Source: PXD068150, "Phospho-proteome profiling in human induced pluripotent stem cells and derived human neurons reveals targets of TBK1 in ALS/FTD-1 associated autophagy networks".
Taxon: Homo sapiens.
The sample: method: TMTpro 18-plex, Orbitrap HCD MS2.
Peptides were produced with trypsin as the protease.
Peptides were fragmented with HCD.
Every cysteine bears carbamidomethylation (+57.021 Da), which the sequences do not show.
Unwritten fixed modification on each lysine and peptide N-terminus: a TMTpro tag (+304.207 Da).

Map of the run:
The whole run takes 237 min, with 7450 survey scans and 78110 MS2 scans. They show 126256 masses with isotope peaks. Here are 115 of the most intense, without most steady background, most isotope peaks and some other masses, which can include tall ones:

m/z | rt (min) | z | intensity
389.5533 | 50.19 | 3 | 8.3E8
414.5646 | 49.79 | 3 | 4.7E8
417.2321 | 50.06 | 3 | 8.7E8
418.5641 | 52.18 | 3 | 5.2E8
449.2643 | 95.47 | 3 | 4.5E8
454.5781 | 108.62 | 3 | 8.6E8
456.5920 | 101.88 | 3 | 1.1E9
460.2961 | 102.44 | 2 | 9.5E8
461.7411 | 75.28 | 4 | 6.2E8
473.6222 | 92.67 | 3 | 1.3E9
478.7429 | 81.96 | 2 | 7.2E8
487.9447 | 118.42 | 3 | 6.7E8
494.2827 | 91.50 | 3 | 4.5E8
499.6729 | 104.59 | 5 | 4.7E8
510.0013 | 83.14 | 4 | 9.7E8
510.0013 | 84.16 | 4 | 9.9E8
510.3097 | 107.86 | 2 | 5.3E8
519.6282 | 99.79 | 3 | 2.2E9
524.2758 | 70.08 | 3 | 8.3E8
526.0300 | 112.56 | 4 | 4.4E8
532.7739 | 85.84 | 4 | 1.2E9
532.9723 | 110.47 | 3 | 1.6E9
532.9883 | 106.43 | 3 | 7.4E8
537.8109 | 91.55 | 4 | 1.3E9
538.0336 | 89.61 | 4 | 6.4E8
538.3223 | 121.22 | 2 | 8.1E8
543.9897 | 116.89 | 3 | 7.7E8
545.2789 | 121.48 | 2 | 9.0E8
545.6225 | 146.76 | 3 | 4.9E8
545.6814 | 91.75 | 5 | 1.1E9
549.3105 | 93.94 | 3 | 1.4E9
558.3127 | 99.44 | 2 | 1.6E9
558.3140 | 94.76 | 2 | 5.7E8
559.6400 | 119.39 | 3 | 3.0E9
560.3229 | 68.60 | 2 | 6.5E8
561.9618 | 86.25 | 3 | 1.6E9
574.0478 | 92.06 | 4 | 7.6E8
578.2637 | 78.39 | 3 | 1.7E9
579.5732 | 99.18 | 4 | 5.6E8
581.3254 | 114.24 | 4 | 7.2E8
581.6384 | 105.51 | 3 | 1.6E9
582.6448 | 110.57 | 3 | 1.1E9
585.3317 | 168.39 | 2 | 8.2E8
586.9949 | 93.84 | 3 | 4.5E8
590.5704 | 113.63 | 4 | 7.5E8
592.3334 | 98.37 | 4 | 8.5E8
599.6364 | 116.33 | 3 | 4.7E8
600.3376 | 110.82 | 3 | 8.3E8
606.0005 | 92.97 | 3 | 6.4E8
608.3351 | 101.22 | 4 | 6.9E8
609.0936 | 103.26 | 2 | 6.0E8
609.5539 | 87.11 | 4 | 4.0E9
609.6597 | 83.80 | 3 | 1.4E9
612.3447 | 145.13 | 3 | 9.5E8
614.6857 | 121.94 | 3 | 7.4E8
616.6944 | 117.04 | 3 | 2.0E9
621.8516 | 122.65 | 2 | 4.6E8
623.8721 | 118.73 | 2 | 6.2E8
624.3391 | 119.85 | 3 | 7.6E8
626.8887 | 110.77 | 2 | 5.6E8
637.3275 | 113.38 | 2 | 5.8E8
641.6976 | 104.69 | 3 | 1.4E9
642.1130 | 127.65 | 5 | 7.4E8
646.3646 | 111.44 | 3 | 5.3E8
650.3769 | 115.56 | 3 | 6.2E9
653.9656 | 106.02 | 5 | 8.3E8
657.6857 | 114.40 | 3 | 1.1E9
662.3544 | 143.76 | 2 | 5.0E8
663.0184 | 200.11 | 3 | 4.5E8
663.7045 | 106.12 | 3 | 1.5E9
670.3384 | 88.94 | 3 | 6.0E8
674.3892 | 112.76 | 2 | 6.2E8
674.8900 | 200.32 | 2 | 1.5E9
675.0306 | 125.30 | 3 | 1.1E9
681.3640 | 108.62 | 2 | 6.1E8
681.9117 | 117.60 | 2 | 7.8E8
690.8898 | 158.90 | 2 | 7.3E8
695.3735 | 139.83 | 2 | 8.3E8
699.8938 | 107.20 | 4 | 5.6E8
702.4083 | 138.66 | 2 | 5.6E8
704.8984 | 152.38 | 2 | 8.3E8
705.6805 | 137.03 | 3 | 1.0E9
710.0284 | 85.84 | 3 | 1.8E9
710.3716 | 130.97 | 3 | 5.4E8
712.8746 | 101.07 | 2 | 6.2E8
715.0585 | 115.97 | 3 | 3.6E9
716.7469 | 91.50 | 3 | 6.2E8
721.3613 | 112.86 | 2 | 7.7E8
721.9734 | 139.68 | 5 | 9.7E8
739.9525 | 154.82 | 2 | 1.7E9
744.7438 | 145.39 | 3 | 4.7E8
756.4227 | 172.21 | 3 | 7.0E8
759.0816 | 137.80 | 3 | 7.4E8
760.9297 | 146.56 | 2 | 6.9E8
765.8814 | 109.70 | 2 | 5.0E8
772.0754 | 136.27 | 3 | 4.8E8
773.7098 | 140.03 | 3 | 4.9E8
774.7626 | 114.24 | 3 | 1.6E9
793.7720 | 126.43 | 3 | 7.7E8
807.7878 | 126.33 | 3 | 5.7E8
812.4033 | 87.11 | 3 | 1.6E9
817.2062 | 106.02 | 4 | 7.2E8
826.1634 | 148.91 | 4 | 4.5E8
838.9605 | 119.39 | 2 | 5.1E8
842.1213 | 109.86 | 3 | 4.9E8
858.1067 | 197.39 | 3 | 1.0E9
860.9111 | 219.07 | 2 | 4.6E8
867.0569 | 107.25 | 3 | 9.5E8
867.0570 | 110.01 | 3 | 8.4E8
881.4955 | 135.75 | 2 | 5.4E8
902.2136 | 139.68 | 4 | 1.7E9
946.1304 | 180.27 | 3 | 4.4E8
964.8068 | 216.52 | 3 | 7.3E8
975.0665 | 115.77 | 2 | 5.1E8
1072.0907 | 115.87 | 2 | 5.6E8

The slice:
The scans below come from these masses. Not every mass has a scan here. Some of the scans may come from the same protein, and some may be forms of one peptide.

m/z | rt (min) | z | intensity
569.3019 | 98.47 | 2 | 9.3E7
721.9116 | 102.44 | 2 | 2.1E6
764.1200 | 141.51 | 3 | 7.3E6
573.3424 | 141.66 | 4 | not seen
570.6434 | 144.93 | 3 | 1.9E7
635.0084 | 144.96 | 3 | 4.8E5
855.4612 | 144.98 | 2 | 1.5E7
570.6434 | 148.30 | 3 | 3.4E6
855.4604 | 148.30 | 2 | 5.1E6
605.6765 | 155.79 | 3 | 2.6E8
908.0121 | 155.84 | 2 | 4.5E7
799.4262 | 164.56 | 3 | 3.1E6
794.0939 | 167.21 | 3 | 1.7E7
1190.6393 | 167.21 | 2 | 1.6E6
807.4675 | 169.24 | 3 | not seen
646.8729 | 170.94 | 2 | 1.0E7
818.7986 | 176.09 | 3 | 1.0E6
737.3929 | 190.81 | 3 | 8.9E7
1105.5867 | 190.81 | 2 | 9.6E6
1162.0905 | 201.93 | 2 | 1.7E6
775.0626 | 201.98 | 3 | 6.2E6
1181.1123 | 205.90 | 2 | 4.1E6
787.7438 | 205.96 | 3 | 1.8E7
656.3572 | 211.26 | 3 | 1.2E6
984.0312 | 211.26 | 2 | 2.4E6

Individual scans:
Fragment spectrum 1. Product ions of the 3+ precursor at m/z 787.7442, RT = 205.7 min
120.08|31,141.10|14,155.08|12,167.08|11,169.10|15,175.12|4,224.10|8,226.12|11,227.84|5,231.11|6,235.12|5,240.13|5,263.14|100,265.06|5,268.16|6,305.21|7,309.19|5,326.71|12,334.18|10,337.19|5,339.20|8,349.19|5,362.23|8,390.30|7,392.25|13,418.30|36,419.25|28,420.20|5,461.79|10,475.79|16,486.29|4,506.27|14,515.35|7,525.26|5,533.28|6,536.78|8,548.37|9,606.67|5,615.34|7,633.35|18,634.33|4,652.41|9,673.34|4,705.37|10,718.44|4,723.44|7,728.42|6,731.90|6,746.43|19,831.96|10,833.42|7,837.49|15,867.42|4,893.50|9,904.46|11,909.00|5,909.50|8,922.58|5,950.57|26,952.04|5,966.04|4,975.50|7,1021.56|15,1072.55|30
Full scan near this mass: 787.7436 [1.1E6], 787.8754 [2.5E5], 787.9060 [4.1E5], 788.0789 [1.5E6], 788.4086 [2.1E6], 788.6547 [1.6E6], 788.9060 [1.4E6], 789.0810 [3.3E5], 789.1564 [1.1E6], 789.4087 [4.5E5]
What each peak is: imm F 120.08 | int. AP-CO 141.10 | int. PG 155.08 | int. AP 169.10 | int. PH 235.12 | y_2 263.14 | int. PS(ph) 265.06 | int. PGL 268.16 | intact tag 305.21 | b_3(2+) 326.71 | y_3 334.18 | int. PGLA 339.20 | b_4(2+) 362.23 | a_1 390.30 | b_1 418.30 | b_5(2+) 419.25 | int. PHAN 420.20 | b_6(2+) 475.79 | b_2 515.35 | int. PHANI 533.28 | b_9-H2O(2+) 634.33 | b_3 652.41 | b_4 723.44 | b_12-H3PO4(2+) 731.90 | b_14-H3PO4(2+) 831.96 | b_5 837.49 | b_16-H3PO4(2+) 909.00 | b_16-H3PO4(2+) isotope 909.50 | a_6 922.58 | b_6 950.57
Top candidate: LPHANIPS(ph)ATSSLSPGLAPF, probability 25%; or LPHANIPSATS(ph)SLSPGLAPF, probability 25%; or LPHANIPSATSS(ph)LSPGLAPF, probability 20%; or LPHANIPSATSSLS(ph)PGLAPF, probability 15%
From: Sal-like protein 4 (SALL4, Q9UJQ4)

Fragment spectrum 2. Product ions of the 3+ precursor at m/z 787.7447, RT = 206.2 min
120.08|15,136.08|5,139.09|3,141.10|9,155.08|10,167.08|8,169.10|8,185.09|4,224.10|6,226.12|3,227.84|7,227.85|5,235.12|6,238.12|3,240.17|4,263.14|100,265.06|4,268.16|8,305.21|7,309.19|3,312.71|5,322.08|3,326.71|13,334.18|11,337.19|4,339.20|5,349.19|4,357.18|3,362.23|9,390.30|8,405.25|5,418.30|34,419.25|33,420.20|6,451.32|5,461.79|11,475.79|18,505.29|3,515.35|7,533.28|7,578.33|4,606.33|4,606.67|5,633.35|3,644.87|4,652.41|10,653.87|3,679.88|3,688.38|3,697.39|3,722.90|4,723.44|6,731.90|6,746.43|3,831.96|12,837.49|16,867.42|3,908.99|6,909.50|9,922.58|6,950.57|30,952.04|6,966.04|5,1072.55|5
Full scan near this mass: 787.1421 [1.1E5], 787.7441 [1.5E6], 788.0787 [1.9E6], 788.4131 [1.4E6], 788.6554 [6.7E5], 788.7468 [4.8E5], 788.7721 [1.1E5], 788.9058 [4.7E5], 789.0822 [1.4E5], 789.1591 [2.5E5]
What each peak is: imm F 120.08 | int. AP-CO 141.10 | int. PG 155.08 | int. PS-H2O 167.08 | int. AP 169.10 | int. PS 185.09 | int. PH 235.12 | y_2 263.14 | int. PGL 268.16 | intact tag 305.21 | b_3(2+) 326.71 | y_3 334.18 | int. PGLA 339.20 | int. PSAT 357.18 | b_4(2+) 362.23 | a_1 390.30 | b_1 418.30 | b_5(2+) 419.25 | int. PHAN 420.20 | b_6(2+) 475.79 | b_2 515.35 | int. PHANI 533.28 | b_10-H2O(2+) 644.87 | b_3 652.41 | b_10(2+) 653.87 | b_11-H2O(2+) 688.38 | b_11(2+) 697.39 | b_4 723.44 | b_12-H3PO4(2+) 731.90 | b_14-H3PO4(2+) 831.96 | b_5 837.49 | b_16-H3PO4(2+) 908.99 | b_16-H3PO4(2+) isotope 909.50 | a_6 922.58 | b_6 950.57
Top candidate: LPHANIPSATSS(ph)LSPGLAPF, probability 25%; or LPHANIPSATSSLS(ph)PGLAPF, probability 20%; or LPHANIPS(ph)ATSSLSPGLAPF, probability 20%; or LPHANIPSATS(ph)SLSPGLAPF, probability 20%
From: Sal-like protein 4 (SALL4, Q9UJQ4)

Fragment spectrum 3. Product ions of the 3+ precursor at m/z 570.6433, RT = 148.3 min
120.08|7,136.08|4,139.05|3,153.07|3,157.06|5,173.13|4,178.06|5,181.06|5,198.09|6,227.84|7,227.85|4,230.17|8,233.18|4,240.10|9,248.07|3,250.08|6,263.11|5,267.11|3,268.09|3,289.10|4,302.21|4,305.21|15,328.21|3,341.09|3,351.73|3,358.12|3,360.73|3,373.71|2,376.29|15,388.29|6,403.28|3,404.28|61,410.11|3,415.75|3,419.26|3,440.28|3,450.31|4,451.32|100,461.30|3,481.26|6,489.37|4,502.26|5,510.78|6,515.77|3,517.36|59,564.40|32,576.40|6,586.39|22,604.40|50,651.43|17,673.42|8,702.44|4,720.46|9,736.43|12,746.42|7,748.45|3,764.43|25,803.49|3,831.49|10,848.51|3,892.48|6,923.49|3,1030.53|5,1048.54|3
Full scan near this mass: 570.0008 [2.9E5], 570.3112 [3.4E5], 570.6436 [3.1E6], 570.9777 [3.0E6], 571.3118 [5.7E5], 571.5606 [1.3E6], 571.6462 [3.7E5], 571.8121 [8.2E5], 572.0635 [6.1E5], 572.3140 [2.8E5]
What each peak is: int. SC 248.07 | int. CQ 289.10 | intact tag 305.21 | y_4-H3PO4(2+) 360.73 | a_1 376.29 | b_1 404.28 | y_1 451.32 | a_2 489.37 | b_2 517.36 | y_2 564.40 | a_3 576.40 | b_3-H2O 586.39 | b_3 604.40 | y_3 651.43 | y_4-H3PO4 720.46 | a_4 736.43 | b_4-H2O 746.42 | b_4 764.43 | y_5-H3PO4 848.51 | b_5 892.48 | b_7-H3PO4 1048.54
Top candidate: VLSCQS(ph)SLK, probability 98%
From: Sal-like protein 4 (SALL4, Q9UJQ4)

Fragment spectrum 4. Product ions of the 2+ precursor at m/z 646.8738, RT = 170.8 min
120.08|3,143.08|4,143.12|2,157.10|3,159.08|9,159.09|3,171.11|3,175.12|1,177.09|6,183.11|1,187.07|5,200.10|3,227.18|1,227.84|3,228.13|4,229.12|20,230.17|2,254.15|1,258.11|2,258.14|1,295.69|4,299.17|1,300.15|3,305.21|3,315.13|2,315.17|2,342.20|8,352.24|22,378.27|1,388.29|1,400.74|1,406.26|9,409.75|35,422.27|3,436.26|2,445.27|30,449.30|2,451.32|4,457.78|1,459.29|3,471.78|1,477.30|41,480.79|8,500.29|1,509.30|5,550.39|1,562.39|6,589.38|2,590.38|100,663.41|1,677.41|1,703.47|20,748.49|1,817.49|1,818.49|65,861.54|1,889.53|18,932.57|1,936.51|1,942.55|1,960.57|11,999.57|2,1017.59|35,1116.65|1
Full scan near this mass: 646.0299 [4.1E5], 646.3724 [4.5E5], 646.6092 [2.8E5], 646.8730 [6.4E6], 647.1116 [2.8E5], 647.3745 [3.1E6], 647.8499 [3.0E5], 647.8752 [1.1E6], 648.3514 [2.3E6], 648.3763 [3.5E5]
What each peak is: int. AA 143.08 | int. VA-CO 143.12 | int. GV 157.10 | y_2-H2O 159.08 | int. VA 171.11 | y_2 177.09 | int. DA 187.07 | int. AAG 200.10 | int. LL 227.18 | int. AGV 228.13 | int. LD 229.12 | int. DAA 258.11 | y_3-H2O 258.14 | int. AAGV 299.17 | int. LDA 300.15 | intact tag 305.21 | int. DAAG 315.13 | y_4-H2O 315.17 | int. LLD 342.20 | a_1 378.27 | b_1 406.26 | a_2 449.30 | b_2-H2O 459.29 | b_2 477.30 | a_3 562.39 | b_3 590.38 | b_4 703.47 | b_5 818.49 | a_6 861.54 | b_6 889.53 | a_7 932.57 | b_7-H2O 942.55 | b_7 960.57 | b_8-H2O 999.57 | b_8 1017.59 | b_9 1116.65
Top candidate: TALLDAAGVAS, probability 99%
From: 60 kDa heat shock protein, mitochondrial (HSPD1, P10809)

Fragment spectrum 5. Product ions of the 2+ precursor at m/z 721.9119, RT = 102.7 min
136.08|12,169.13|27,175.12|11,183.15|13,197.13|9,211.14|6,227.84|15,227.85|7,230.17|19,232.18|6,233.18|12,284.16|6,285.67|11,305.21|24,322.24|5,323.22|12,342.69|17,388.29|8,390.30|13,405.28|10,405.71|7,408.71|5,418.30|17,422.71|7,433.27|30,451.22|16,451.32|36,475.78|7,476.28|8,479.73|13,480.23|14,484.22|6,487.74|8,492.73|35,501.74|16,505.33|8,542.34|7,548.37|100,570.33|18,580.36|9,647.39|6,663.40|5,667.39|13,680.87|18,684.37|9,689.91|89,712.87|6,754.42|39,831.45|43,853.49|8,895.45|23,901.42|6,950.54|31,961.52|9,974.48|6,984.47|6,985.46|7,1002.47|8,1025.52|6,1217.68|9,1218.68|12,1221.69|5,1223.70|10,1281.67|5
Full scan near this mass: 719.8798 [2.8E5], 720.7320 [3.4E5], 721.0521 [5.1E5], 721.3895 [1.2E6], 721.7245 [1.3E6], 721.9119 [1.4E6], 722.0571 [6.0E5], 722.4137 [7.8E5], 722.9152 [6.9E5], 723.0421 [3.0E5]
What each peak is: intact tag 305.21 | a_1 390.30 | b_1 418.30 | y_1 451.32 | b_2 505.33 | y_2 548.37 | y_3 663.40 | precursor-CH4SO(2+) 689.91 | b_5-CH4SO 831.45 | b_5 895.45 | y_6-CH4SO 961.52 | y_6 1025.52
Top candidate: ISM(ox)QDPK, probability 99%
From: Aprataxin (APTX, Q7Z2E3)

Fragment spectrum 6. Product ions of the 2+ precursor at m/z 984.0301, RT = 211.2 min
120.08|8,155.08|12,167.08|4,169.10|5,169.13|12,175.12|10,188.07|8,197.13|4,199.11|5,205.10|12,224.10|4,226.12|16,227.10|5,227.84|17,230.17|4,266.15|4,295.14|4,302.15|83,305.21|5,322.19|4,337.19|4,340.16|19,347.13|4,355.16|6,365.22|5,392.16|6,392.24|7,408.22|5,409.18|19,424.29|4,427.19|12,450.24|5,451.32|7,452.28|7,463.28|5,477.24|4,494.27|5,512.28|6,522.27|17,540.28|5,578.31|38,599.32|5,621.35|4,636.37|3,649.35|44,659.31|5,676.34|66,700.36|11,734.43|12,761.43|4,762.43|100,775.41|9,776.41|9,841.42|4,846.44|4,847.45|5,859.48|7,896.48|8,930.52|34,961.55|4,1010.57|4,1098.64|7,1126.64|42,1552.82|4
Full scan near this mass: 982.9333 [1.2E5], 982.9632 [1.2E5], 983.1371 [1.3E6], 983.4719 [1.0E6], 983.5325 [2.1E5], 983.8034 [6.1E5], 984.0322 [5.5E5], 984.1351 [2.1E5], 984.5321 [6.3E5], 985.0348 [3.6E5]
What each peak is: int. PG 155.08 | int. PA 169.10 | int. PV-CO 169.13 | int. PV 197.13 | y_1 205.10 | int. PGA 226.12 | int. PAP 266.15 | y_2 302.15 | intact tag 305.21 | int. PGAN 340.16 | int. PAPV 365.22 | b_1 392.24 | int. PGANS 427.19 | b_2 463.28 | int. PGANSI 540.28 | b_3 578.31 | a_4 621.35 | b_4 649.35 | a_5 734.43 | b_5 762.43 | y_8 841.42 | b_6 859.48 | b_7 930.52 | a_9 1098.64 | b_9 1126.64 | b_14 1552.82
Top candidate: SADALPAPVPGANSIPW, probability 99%
From: Sal-like protein 4 (SALL4, Q9UJQ4)

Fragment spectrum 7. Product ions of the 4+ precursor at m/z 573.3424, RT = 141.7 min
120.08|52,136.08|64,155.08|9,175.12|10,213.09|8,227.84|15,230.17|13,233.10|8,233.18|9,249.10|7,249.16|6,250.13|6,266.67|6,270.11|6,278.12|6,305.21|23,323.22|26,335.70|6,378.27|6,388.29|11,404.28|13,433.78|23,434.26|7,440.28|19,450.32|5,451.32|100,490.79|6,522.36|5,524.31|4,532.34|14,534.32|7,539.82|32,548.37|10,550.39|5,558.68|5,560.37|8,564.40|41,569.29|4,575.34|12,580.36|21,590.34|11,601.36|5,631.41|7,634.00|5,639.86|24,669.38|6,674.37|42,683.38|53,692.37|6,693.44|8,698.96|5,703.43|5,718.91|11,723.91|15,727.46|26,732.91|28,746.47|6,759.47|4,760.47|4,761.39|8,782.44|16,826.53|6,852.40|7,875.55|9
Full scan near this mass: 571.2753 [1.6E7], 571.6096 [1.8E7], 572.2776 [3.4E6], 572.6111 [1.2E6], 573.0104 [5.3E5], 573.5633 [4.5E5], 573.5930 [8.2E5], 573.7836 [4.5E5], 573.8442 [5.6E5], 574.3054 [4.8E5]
What each peak is: imm Y 136.08 | int. PD 213.09 | intact tag 305.21 | b_2(2+) 433.78 | b_1 434.26 | y_1 451.32 | b_4(2+) 539.82 | y_2 564.40 | b_5(2+) 575.34 | b_6(2+) 639.86 | b_7-H2O(2+) 674.37 | b_7(2+) 683.38 | b_8-H2O(2+) 723.91 | y_3 727.46 | b_8(2+) 732.91 | b_9(2+) 782.44 | y_4 826.53
Top candidate: EKPDAESVVYLK, probability 99%
From: Sal-like protein 4 (SALL4, Q9UJQ4)

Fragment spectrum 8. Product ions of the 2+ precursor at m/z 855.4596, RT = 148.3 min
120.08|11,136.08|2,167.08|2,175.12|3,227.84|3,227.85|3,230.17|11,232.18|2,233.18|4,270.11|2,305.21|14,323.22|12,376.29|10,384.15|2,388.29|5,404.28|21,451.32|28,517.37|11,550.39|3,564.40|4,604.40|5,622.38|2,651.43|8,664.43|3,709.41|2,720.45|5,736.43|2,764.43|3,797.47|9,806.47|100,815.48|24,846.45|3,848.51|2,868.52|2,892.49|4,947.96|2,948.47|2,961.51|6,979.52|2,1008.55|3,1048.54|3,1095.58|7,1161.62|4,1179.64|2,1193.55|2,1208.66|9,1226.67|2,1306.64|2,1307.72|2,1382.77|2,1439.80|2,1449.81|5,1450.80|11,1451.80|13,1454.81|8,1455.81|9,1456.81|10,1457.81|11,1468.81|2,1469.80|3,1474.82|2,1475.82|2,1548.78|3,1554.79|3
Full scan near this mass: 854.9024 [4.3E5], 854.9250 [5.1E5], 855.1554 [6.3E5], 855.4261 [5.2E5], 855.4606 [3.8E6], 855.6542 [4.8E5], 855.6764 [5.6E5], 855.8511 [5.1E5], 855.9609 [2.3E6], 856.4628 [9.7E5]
Same neutral mass as scan 3, at another charge and at about the same time. Shared peaks include scan 3's b_1, b_2, b_3, b_4, b_5, y_1, y_2 and y_3.
What each peak is: intact tag 305.21 | a_1 376.29 | b_1 404.28 | y_1 451.32 | b_2 517.37 | y_2 564.40 | b_3 604.40 | y_3 651.43 | y_4-H3PO4 720.45 | a_4 736.43 | b_4 764.43 | precursor-H3PO4(2+) 806.47 | precursor-H2O(2+) 846.45 | y_5-H3PO4 848.51 | b_5 892.49 | b_6-H3PO4 961.51 | y_6-H3PO4 1008.55 | b_7-H3PO4 1048.54 | y_7-H3PO4 1095.58 | b_8-H3PO4 1161.62 | y_7 1193.55 | y_8-H3PO4 1208.66 | y_8 1306.64
Top candidate: VLSCQS(ph)SLK, probability 85%; or VLSCQSS(ph)LK, probability 10%
From: Sal-like protein 4 (SALL4, Q9UJQ4)

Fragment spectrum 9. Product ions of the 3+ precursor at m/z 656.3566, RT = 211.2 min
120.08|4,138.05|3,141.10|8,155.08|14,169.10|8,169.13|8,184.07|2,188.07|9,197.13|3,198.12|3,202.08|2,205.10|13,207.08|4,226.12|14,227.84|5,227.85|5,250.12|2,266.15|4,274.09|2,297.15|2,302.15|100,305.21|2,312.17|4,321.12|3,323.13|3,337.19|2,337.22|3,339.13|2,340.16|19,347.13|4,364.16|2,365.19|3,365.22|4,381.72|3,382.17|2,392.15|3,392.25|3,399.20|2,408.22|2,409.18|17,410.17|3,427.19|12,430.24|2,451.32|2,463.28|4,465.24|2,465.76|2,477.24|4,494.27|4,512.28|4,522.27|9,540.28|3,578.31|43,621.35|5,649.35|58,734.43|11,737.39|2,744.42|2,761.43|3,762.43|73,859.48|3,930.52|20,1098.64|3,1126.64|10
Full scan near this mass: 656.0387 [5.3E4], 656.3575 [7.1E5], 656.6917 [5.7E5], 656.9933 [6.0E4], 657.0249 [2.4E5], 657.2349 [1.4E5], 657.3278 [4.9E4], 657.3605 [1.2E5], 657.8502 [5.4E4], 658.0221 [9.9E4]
The same neutral mass as scan 6, in a different charge state and at about the same time. Shared peaks include that scan's b_3, b_4, b_5, b_6, b_7, b_9, y_1 and y_2.
What each peak is: int. PA-CO 141.10 | int. PG 155.08 | int. PA 169.10 | int. PV-CO 169.13 | int. NS-H2O 184.07 | int. PV 197.13 | int. NS 202.08 | y_1 205.10 | int. PGA 226.12 | int. PAP 266.15 | y_2 302.15 | intact tag 305.21 | int. PGAN 340.16 | int. PAPV 365.22 | b_1 392.25 | int. PGANS 427.19 | b_2 463.28 | int. PGANSI 540.28 | b_3 578.31 | a_4 621.35 | b_4 649.35 | a_5 734.43 | b_5-H2O 744.42 | b_5 762.43 | b_6 859.48 | b_7 930.52 | a_9 1098.64 | b_9 1126.64
Top candidate: SADALPAPVPGANSIPW, probability 99%
From: Sal-like protein 4 (SALL4, Q9UJQ4)

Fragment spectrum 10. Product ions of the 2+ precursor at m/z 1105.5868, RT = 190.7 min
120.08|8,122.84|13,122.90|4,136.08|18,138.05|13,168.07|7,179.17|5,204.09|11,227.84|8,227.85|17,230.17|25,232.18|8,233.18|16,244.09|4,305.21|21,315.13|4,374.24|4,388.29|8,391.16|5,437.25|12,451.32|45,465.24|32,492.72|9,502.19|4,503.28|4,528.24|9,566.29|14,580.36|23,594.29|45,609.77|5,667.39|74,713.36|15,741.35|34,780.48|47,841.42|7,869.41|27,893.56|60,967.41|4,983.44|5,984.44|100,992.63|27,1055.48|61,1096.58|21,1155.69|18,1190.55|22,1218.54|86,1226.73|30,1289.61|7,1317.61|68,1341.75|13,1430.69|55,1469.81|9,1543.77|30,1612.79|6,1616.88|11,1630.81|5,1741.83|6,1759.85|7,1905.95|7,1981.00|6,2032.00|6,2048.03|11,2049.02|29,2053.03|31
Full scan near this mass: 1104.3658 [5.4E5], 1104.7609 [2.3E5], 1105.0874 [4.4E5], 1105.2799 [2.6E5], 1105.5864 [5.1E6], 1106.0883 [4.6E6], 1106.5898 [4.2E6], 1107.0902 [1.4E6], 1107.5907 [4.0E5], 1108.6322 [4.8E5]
What each peak is: imm F 120.08 | imm Y 136.08 | int. QD 244.09 | intact tag 305.21 | int. QDA 315.13 | int. FQD 391.16 | a_1 437.25 | y_1 451.32 | b_1 465.24 | a_2 566.29 | y_2 580.36 | b_2 594.29 | y_3 667.39 | a_3 713.36 | b_3 741.35 | y_4 780.48 | a_4 841.42 | b_4 869.41 | y_5 893.56 | b_5-NH3 967.41 | b_5 984.44 | y_6 992.63 | b_6 1055.48 | precursor-H2O(2+) 1096.58 | y_7 1155.69 | a_7 1190.55 | b_7 1218.54 | y_8 1226.73 | a_8 1289.61 | b_8 1317.61 | y_9 1341.75 | b_9 1430.69 | y_10 1469.81 | b_10 1543.77 | b_11-H2O 1612.79 | y_11 1616.88 | b_11 1630.81 | b_12-H2O 1741.83 | b_12 1759.85
Top candidate: CEFQDAYVLLSEK, probability 99%
From: 60 kDa heat shock protein, mitochondrial (HSPD1, P10809)

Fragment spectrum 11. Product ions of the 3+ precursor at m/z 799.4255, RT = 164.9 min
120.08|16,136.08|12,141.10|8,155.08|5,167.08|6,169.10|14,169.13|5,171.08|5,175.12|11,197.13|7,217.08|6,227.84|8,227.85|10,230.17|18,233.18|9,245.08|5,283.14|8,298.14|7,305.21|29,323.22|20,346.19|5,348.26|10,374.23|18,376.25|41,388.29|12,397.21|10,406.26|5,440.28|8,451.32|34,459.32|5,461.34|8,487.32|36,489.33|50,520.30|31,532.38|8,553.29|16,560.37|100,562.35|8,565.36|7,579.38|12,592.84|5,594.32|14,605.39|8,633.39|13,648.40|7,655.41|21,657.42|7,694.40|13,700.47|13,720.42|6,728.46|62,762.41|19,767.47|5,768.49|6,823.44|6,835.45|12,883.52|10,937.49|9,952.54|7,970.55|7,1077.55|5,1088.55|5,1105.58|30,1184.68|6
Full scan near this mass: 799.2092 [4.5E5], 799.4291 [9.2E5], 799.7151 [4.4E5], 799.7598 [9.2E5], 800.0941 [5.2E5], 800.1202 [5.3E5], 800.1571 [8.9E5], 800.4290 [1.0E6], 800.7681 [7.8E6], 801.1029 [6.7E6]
What each peak is: intact tag 305.21 | y_1 451.32 | y_7(2+) 553.29 | y_2-NH3 562.35 | y_2 579.38 | y_3 694.40 | b_4 762.41 | y_4 823.44 | y_5 937.49 | b_7 1077.55 | y_7-NH3 1088.55 | y_7 1105.58
Top candidate: CIP(ox)ALDSLTPANEDQK, probability 25%
From: 60 kDa heat shock protein, mitochondrial (HSPD1, P10809), if the peptide is right

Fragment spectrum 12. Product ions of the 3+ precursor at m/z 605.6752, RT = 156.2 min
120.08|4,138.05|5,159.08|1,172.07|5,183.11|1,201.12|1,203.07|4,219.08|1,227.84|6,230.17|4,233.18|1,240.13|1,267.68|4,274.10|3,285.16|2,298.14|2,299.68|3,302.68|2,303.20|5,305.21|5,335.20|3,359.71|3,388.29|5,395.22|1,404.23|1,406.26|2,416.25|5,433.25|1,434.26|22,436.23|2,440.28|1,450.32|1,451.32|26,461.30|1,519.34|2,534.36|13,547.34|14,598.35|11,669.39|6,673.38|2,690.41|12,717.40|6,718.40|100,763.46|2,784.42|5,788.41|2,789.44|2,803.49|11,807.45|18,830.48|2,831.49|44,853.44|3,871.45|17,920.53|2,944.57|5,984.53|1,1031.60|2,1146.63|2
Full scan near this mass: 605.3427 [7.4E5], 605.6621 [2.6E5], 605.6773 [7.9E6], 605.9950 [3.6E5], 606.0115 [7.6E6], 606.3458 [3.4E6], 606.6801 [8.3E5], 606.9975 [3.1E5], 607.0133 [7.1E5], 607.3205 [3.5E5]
What each peak is: int. GN 172.07 | int. IS-H2O 183.11 | int. IS 201.12 | int. SD 203.07 | int. AM(ox) 219.08 | y_2-CH4SO(2+) 267.68 | int. SDA 274.10 | int. IGN 285.16 | y_2(2+) 299.68 | y_3-CH4SO(2+) 303.20 | intact tag 305.21 | y_3(2+) 335.20 | y_5-CH4SO(2+) 404.23 | a_1 406.26 | b_1 434.26 | y_5(2+) 436.23 | y_1 451.32 | a_2 519.34 | y_2-CH4SO 534.36 | b_2 547.34 | y_2 598.35 | y_3 669.39 | a_4 690.41 | b_4 718.40 | y_4 784.42 | a_5 803.49 | y_5-CH4SO 807.45 | b_5 831.49 | y_5-H2O 853.44 | y_5 871.45 | y_6-CH4SO 920.53 | b_6 944.57 | y_6 984.53 | b_7 1031.60 | b_8 1146.63
Top candidate: EIGNIISDAM(ox)K, probability 99%
From: 60 kDa heat shock protein, mitochondrial (HSPD1, P10809)

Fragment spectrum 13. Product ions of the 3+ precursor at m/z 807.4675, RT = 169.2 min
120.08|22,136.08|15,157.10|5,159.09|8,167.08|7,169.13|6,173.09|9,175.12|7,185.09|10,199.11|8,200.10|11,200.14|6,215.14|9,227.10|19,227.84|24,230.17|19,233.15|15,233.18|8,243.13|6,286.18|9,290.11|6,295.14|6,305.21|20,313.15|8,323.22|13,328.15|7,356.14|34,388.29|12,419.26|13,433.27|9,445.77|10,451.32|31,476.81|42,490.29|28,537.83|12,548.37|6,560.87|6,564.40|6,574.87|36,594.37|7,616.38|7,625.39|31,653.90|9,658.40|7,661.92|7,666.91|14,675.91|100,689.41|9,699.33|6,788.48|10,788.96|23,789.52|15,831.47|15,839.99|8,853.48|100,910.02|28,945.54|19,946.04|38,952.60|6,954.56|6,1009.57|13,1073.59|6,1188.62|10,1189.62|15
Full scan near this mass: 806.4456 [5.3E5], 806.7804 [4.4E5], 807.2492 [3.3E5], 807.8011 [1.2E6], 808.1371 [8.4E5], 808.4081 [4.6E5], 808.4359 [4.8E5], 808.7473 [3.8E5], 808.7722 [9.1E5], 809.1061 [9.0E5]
What each peak is: int. AT 173.09 | int. TP 199.11 | int. AQ 200.10 | y_2-H2O 215.14 | int. PE 227.10 | y_2 233.15 | int. EI 243.13 | y_3-H2O 286.18 | intact tag 305.21 | int. TPE 328.15 | int. PEE 356.14 | b_1 433.27 | b_3(2+) 476.81 | b_5(2+) 574.87 | b_6-H2O(2+) 616.38 | b_6(2+) 625.39 | b_7-H2O(2+) 666.91 | b_7(2+) 675.91 | b_9(2+) 788.96 | b_10(2+) 853.48 | b_11(2+) 910.02 | b_12(2+) 945.54 | b_12(2+) isotope 946.04 | b_3 952.60 | b_13(2+) 1009.57
Top candidate: QSKPVTTPEEIAQVATI, probability 99%
From: 60 kDa heat shock protein, mitochondrial (HSPD1, P10809)

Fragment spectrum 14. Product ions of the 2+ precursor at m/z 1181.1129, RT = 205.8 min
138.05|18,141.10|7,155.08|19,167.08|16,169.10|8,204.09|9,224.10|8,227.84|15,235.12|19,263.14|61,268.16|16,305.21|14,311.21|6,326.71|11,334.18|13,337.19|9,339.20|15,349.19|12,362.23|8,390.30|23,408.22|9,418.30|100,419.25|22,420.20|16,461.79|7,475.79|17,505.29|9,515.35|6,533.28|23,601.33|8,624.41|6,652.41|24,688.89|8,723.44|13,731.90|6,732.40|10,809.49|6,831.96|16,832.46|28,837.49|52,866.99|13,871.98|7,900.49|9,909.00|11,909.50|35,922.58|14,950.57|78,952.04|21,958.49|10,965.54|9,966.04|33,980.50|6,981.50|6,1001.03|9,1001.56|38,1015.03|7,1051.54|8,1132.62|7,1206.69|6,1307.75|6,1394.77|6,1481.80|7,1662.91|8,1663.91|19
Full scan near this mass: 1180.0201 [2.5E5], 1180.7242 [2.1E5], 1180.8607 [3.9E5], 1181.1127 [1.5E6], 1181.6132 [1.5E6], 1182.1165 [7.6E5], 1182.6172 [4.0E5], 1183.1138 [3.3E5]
What each peak is: int. AP-CO 141.10 | int. PG 155.08 | int. AP 169.10 | int. PH 235.12 | y_2 263.14 | int. PGL 268.16 | intact tag 305.21 | y_3 334.18 | int. PGLA 339.20 | a_1 390.30 | b_1 418.30 | int. PHAN 420.20 | b_2 515.35 | int. PHANI 533.28 | y_6 601.33 | a_3 624.41 | b_3 652.41 | b_4 723.44 | b_12-H3PO4(2+) 731.90 | b_12-H3PO4(2+) isotope 732.40 | a_5 809.49 | b_14-H3PO4(2+) 831.96 | b_14-H3PO4(2+) isotope 832.46 | b_5 837.49 | b_16-H3PO4(2+) 909.00 | a_6 922.58 | b_6 950.57 | b_17-H3PO4(2+) 965.54 | b_14-H3PO4 1662.91
Top candidate: LPHANIPS(ph)ATSSLSPGLAPF, probability 25%; or LPHANIPSATSSLS(ph)PGLAPF, probability 20%; or LPHANIPSATS(ph)SLSPGLAPF, probability 20%; or LPHANIPSATSS(ph)LSPGLAPF, probability 20%
From: Sal-like protein 4 (SALL4, Q9UJQ4)

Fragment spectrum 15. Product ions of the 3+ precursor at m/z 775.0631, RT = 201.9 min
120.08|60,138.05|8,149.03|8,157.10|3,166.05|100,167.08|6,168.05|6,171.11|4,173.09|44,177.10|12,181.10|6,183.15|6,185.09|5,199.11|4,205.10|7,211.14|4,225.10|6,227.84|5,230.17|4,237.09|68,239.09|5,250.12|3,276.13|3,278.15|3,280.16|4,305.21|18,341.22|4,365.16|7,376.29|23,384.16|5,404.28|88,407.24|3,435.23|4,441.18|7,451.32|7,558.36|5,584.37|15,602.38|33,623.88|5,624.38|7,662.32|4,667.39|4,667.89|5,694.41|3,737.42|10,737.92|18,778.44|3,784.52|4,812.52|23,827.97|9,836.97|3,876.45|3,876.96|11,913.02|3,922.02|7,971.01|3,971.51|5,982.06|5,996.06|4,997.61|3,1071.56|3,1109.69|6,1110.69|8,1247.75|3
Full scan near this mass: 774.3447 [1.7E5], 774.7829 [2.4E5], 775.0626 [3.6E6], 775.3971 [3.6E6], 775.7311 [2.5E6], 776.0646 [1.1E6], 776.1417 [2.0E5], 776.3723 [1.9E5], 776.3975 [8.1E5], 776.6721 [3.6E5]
What each peak is: imm F 120.08 | int. PS-CO 157.10 | y_1 166.05 | int. PS-H2O 167.08 | int. LG 171.11 | y_2-CH4SO 173.09 | int. GF-CO 177.10 | int. PT-H2O 181.10 | int. PL-CO 183.15 | int. PS 185.09 | int. PT 199.11 | int. GF 205.10 | int. PL 211.14 | int. HS 225.10 | y_2 237.09 | int. GFA 276.13 | intact tag 305.21 | a_1 376.29 | y_3 384.16 | b_1 404.28 | int. PSIH 435.23 | y_4 441.18 | b_3-H2O 584.37 | b_3 602.38 | b_9(2+) 623.88 | b_9(2+) isotope 624.38 | b_10(2+) 667.39 | b_10(2+) isotope 667.89 | b_12-H3PO4(2+) 737.42 | b_12-H3PO4(2+) isotope 737.92 | a_5 784.52 | b_5 812.52 | b_14-H2O(2+) 876.45 | b_8 1109.69 | b_8 isotope 1110.69
Top candidate: VPTPLPSIHSAS(ph)PTLGFAM(ox), probability 95%
From: Sal-like protein 4 (SALL4, Q9UJQ4)

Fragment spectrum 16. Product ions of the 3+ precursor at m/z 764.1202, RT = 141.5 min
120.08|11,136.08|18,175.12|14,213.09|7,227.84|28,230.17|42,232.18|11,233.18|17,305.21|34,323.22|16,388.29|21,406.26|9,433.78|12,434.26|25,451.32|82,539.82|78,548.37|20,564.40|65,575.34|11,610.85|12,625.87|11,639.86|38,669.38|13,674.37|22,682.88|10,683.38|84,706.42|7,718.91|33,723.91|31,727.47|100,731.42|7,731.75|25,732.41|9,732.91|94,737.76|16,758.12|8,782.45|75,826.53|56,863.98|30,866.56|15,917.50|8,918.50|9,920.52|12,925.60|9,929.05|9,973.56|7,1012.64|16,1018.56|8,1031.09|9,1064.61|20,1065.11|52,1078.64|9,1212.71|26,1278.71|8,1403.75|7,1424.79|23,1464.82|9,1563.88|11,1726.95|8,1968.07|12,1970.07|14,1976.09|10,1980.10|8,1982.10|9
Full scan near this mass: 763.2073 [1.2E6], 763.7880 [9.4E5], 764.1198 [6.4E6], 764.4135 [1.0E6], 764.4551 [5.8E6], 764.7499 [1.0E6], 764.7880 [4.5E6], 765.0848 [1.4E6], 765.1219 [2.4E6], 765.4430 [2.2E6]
The same neutral mass as scan 7, at another charge and at about the same time. Recurring here: that scan's b_6(2+), b_7(2+), b_8(2+), b_9(2+), y_1, y_2, y_3 and y_4.
What each peak is: imm Y 136.08 | int. PD 213.09 | intact tag 305.21 | a_1 406.26 | b_2(2+) 433.78 | b_1 434.26 | y_1 451.32 | b_4(2+) 539.82 | y_2 564.40 | b_5(2+) 575.34 | b_6(2+) 639.86 | b_7-H2O(2+) 674.37 | b_7(2+) 683.38 | b_8-H2O(2+) 723.91 | y_3 727.47 | b_8(2+) 732.91 | precursor-H2O(3+) 758.12 | b_9(2+) 782.45 | y_4 826.53 | b_10(2+) 863.98 | b_2 866.56 | b_11(2+) 920.52 | y_5 925.60 | y_11(2+) 929.05 | y_6 1012.64 | b_4 1078.64 | y_8 1212.71 | b_6 1278.71 | y_10 1424.79 | b_8 1464.82 | b_9 1563.88 | b_10 1726.95
Top candidate: EKPDAESVVYLK, probability 99%
From: Sal-like protein 4 (SALL4, Q9UJQ4)

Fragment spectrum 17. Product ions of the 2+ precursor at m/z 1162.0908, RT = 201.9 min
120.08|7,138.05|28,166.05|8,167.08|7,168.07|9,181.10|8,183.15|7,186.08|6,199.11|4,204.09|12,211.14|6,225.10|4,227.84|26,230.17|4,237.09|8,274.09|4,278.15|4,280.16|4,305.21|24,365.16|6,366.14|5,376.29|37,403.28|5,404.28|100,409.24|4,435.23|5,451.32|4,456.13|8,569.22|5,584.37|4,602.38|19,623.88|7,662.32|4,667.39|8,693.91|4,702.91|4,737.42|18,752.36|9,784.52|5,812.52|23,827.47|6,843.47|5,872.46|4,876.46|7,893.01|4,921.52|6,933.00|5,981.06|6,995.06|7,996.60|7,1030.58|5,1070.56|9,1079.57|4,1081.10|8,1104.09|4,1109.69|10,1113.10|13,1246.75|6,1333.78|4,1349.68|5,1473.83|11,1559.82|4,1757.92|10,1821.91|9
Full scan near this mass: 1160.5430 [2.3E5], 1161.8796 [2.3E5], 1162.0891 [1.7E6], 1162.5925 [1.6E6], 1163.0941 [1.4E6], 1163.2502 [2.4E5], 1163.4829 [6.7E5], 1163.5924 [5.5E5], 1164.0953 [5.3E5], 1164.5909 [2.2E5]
Same neutral mass as scan 15, at another charge and at about the same time. Recurring here: that scan's b_1, b_3, b_5, b_8, b_9(2+), b_10(2+), y_1 and y_2.
What each peak is: imm F 120.08 | y_1 166.05 | int. PT-H2O 181.10 | int. PL-CO 183.15 | int. PT 199.11 | int. PL 211.14 | int. HS 225.10 | y_2 237.09 | intact tag 305.21 | a_1 376.29 | b_1 404.28 | int. PTPL 409.24 | int. PSIH 435.23 | b_3-H2O 584.37 | b_3 602.38 | b_9(2+) 623.88 | b_10(2+) 667.39 | b_11-H2O(2+) 693.91 | b_11(2+) 702.91 | b_12-H3PO4(2+) 737.42 | y_7 752.36 | a_5 784.52 | b_5 812.52 | b_14-H2O(2+) 876.46 | b_15-H3PO4(2+) 893.01 | b_16-H3PO4(2+) 921.52 | b_15-H2O(2+) 933.00 | b_17-H3PO4(2+) 995.06 | b_7 996.60 | b_18-H3PO4(2+) 1030.58 | b_18-H2O(2+) 1070.56 | b_18(2+) 1079.57 | b_8 1109.69 | precursor-H3PO4(2+) 1113.10 | b_9 1246.75 | b_10 1333.78 | b_12-H3PO4 1473.83 | y_18-H3PO4 1821.91
Top candidate: VPTPLPSIHSAS(ph)PTLGFAM(ox), probability 99%
From: Sal-like protein 4 (SALL4, Q9UJQ4)

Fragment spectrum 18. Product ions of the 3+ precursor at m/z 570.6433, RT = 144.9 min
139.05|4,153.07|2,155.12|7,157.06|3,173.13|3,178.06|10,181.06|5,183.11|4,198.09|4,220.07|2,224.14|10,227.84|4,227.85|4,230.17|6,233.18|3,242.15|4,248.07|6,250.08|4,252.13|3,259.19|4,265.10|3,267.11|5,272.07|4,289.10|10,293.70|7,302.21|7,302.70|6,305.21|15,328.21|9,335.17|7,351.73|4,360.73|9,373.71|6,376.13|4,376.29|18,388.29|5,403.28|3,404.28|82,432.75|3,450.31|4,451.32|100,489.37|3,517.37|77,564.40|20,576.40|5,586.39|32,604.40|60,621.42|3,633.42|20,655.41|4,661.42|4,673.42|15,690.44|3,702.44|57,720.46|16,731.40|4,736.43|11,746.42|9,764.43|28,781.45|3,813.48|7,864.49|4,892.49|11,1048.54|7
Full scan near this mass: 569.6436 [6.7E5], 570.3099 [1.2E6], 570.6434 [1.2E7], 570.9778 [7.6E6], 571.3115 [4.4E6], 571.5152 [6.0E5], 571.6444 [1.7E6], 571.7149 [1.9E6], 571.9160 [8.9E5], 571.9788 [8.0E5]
Same precursor as scan 3, but 3 min earlier. A modification may sit on another residue here, which would move the fragments between the two sites. Recurring here: scan 3's b_1, b_2, b_3, b_4, b_5, y_1 and y_2.
What each peak is: int. SC-CO 220.07 | int. SC 248.07 | int. CQ 289.10 | intact tag 305.21 | y_4-H3PO4(2+) 360.73 | int. SCQ 376.13 | a_1 376.29 | b_1 404.28 | y_1 451.32 | a_2 489.37 | b_2 517.37 | y_2 564.40 | a_3 576.40 | b_3-H2O 586.39 | b_3 604.40 | y_3-H3PO4 633.42 | y_4-H3PO4 720.46 | y_3 731.40 | a_4 736.43 | b_4-H2O 746.42 | b_4 764.43 | a_5 864.49 | b_5 892.49 | b_7-H3PO4 1048.54
Top candidate: VLSCQSS(ph)LK, probability 98%
From: Sal-like protein 4 (SALL4, Q9UJQ4)

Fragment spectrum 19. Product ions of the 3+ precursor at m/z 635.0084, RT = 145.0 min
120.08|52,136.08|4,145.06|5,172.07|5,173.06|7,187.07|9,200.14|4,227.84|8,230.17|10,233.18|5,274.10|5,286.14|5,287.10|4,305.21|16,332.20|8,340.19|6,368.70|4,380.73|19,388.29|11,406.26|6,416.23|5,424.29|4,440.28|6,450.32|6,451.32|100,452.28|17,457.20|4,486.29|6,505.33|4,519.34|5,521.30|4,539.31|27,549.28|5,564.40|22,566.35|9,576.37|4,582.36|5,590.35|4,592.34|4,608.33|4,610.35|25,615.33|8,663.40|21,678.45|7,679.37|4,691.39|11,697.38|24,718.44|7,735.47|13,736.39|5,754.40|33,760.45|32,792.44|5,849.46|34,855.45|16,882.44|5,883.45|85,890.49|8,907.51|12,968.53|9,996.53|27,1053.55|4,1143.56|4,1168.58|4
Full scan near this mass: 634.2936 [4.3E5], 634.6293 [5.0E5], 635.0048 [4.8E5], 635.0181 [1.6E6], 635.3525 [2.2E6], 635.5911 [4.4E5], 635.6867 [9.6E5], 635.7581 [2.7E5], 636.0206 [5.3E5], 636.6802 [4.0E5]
What each peak is: imm F 120.08 | int. GD-CO 145.06 | int. GD 173.06 | int. GDT 274.10 | int. LGD 286.14 | intact tag 305.21 | y_3(2+) 332.20 | y_4(2+) 380.73 | b_1 406.26 | y_1 451.32 | b_2 519.34 | y_2 566.35 | b_3 576.37 | y_3 663.40 | b_4 691.39 | y_4 760.45 | b_5 792.44 | b_6 849.46 | a_7 968.53 | b_7 996.53 | b_8 1143.56
Top candidate: TLGDTGFM(ox)PPDK, probability 99%
From: Serine/threonine-protein phosphatase PGAM5, mitochondrial (PGAM5, Q96HS1)

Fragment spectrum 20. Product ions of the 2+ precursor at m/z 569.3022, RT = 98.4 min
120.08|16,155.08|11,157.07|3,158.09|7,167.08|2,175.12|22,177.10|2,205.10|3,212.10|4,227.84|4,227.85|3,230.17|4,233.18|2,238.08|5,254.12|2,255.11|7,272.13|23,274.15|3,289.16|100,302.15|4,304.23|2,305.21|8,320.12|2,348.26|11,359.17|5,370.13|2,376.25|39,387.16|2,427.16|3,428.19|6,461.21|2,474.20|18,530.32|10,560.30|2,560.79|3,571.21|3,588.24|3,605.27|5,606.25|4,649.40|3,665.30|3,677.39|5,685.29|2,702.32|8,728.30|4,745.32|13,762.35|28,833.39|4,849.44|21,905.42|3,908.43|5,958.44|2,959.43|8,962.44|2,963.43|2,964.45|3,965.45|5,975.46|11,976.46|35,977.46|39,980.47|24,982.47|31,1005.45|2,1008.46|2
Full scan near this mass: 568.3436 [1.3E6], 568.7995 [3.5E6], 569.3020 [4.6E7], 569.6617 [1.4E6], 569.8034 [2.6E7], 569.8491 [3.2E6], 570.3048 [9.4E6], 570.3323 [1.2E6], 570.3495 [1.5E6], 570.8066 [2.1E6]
What each peak is: imm F 120.08 | int. PG 155.08 | y_1-NH3 158.09 | y_1 175.12 | int. GF-CO 177.10 | int. GF 205.10 | y_2-NH3 272.13 | y_2 289.16 | int. PGF 302.15 | intact tag 305.21 | int. FGD 320.12 | a_1 348.26 | int. PGFG 359.17 | b_1 376.25 | y_3-NH3 387.16 | y_4 461.21 | int. PGFGD 474.20 | b_3 530.32 | precursor-H2O(2+) 560.30 | precursor-NH3(2+) 560.79 | int. PGFGDN 588.24 | a_4 649.40 | y_6 665.30 | b_4 677.39 | y_7-NH3 745.32 | y_7 762.35 | b_6 849.44
Top candidate: APGFGDNR, probability 99%
From: 60 kDa heat shock protein, mitochondrial (HSPD1, P10809)

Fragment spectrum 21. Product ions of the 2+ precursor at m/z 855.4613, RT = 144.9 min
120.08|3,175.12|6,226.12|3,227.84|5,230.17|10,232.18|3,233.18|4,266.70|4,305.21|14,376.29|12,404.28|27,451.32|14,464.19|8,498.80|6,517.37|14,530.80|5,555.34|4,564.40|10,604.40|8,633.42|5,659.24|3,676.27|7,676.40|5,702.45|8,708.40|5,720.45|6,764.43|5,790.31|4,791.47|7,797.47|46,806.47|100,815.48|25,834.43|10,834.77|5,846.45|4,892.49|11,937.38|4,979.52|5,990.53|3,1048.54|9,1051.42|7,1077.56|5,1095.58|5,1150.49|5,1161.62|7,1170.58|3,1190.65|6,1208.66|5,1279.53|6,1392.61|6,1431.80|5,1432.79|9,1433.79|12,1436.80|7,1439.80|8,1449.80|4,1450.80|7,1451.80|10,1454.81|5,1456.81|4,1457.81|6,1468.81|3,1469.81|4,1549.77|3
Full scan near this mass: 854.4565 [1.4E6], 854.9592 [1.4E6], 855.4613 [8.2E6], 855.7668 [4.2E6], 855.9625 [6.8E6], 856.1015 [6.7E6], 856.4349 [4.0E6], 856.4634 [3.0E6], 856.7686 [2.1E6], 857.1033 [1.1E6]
The same neutral mass as scan 3, at another charge, but 3 min earlier. A modification may sit on another residue here, which would move the fragments between the two sites. Shared peaks include scan 3's b_1, b_2, b_3, b_4, b_5, y_1 and y_2.
What each peak is: intact tag 305.21 | a_1 376.29 | b_1 404.28 | y_1 451.32 | b_2 517.37 | y_2 564.40 | b_3 604.40 | y_3-H3PO4 633.42 | y_4-H3PO4 720.45 | b_4 764.43 | precursor-H3PO4(2+) 806.47 | precursor-H2O(2+) 846.45 | b_5 892.49 | b_6 979.52 | b_7-H3PO4 1048.54 | y_7-H3PO4 1095.58 | b_8-H3PO4 1161.62 | y_8-H3PO4 1208.66
Top candidate: VLSCQSS(ph)LK, probability 98%
From: Sal-like protein 4 (SALL4, Q9UJQ4)
Another precursor seems to contribute: RVM(ox)QPQILEVNFNPDCER, charge 3, m/z 855.77; its peaks: y_1 175.12 | y_3 464.19 | y_5 676.27 | y_6 790.31 | y_7 937.38 | y_8 1051.42 | y_9 1150.49 | y_10 1279.53 | y_11 1392.61

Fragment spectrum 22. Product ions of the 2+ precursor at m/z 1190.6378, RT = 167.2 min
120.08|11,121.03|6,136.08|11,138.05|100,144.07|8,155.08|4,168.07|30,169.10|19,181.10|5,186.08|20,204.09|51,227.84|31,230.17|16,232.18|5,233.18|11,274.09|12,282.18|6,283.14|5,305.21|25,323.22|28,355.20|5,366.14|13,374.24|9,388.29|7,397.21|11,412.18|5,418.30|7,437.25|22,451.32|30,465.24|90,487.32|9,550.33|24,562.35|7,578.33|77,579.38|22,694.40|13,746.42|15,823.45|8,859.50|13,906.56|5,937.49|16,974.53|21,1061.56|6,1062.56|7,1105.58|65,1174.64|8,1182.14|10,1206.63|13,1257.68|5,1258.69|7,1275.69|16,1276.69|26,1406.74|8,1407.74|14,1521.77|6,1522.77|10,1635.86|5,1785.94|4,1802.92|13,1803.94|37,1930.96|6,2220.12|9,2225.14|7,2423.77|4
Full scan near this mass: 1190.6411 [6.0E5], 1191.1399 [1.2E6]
What each peak is: int. PA 169.10 | int. IPA 282.18 | int. PAN 283.14 | intact tag 305.21 | int. PALD 397.21 | int. PANE 412.18 | a_1 437.25 | y_1 451.32 | b_1 465.24 | a_2 550.33 | y_2-NH3 562.35 | b_2 578.33 | y_2 579.38 | y_3 694.40 | b_4 746.42 | y_4 823.45 | b_5 859.50 | y_5 937.49 | b_6 974.53 | b_7 1061.56 | b_7 isotope 1062.56 | y_7 1105.58 | b_8 1174.64 | y_8 1206.63 | b_9-H2O 1257.68 | b_9-H2O isotope 1258.69 | b_9 1275.69 | y_10 1406.74 | y_10 isotope 1407.74 | y_11 1521.77 | y_11 isotope 1522.77
Top candidate: CIPALDSLTPANEDQK, probability 99%
From: 60 kDa heat shock protein, mitochondrial (HSPD1, P10809)

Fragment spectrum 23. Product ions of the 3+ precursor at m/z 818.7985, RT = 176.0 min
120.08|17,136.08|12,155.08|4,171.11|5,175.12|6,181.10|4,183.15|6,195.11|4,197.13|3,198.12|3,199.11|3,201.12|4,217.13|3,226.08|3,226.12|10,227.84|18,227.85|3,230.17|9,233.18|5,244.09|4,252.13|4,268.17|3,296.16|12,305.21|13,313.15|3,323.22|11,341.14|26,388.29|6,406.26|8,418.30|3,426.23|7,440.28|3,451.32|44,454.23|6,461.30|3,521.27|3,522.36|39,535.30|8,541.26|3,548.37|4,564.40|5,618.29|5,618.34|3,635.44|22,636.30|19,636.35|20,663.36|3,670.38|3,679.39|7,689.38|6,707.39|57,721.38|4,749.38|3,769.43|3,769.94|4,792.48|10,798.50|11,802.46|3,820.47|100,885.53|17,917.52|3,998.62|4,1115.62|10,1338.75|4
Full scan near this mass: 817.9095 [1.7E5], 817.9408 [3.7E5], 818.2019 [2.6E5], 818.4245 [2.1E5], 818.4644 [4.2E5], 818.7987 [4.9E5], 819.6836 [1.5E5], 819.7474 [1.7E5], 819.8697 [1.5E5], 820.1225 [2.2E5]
What each peak is: imm Y 136.08 | int. PT-CO 171.11 | int. PT-H2O 181.10 | int. PP 195.11 | int. PQ-CO 198.12 | int. PT 199.11 | int. IS 201.12 | int. PQ 226.12 | int. QD 244.09 | int. PPT 296.16 | intact tag 305.21 | int. PQD 341.14 | b_1 406.26 | y_1 451.32 | int. PQDI 454.23 | int. PPTPQ 521.27 | y_2 522.36 | b_2 535.30 | int. PQDIS 541.26 | b_3-H2O 618.34 | y_3 635.44 | int. PPTPQD 636.30 | b_3 636.35 | a_4 679.39 | b_4-H2O 689.38 | b_4 707.39 | a_5 792.48 | y_4 798.50 | b_5-H2O 802.46 | b_5 820.47 | y_5 885.53 | b_6 917.52 | y_6 998.62 | b_8 1115.62 | y_9 1338.75
Top candidate: TETALPPTPQDISYLAK at M+1, probability 99%
From: Sal-like protein 4 (SALL4, Q9UJQ4)

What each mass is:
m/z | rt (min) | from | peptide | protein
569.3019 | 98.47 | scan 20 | APGFGDNR | HSPD1
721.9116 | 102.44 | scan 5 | ISM(ox)QDPK | APTX
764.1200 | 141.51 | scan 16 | EKPDAESVVYLK | SALL4
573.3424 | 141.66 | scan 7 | EKPDAESVVYLK | SALL4
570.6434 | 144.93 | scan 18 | VLSCQSS(ph)LK | SALL4
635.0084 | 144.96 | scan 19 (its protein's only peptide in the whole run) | TLGDTGFM(ox)PPDK | PGAM5 (rests on one peptide)
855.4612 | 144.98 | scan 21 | VLSCQSS(ph)LK | SALL4
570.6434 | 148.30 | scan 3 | VLSCQS(ph)SLK | SALL4
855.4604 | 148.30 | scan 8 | VLSCQS(ph)SLK (site uncertain) | SALL4
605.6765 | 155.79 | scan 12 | EIGNIISDAM(ox)K | HSPD1
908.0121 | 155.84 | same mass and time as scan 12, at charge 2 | EIGNIISDAM(ox)K | HSPD1
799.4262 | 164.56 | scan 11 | CIP(ox)ALDSLTPANEDQK (only a guess) | HSPD1, if the peptide is right
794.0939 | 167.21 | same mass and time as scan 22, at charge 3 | CIPALDSLTPANEDQK | HSPD1
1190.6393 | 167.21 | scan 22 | CIPALDSLTPANEDQK | HSPD1
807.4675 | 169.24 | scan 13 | QSKPVTTPEEIAQVATI | HSPD1
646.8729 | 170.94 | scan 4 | TALLDAAGVAS | HSPD1
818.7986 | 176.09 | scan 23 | TETALPPTPQDISYLAK at M+1 | SALL4
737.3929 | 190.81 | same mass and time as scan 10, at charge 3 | CEFQDAYVLLSEK | HSPD1
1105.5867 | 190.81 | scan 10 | CEFQDAYVLLSEK | HSPD1
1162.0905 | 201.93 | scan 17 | VPTPLPSIHSAS(ph)PTLGFAM(ox) | SALL4
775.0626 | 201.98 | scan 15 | VPTPLPSIHSAS(ph)PTLGFAM(ox) | SALL4
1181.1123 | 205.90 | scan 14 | LPHANIPS(ph)ATSSLSPGLAPF (site uncertain) | SALL4
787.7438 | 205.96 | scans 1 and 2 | LPHANIPSATSS(ph)LSPGLAPF (site uncertain) | SALL4
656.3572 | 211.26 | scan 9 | SADALPAPVPGANSIPW | SALL4
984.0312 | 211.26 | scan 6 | SADALPAPVPGANSIPW | SALL4

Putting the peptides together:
- Scans 1, 2, 3, 6, 7, 8, 9, 14, 15, 16, 17, 18, 21 and 23: 6 peptides of Sal-like protein 4 (SALL4, Q9UJQ4). These scans cover residues 145-173, 197-213, 294-313, 574-582 and 708-726 of its 1053 residues.
- Scans 4, 10, 12, 13, 20 and 22: 6 peptides of 60 kDa heat shock protein, mitochondrial (HSPD1, P10809). These scans cover residues 158-174, 181-191, 237-249, 302-309, 447-462 and 527-537 of its 573 residues. Scan 11 may belong here too.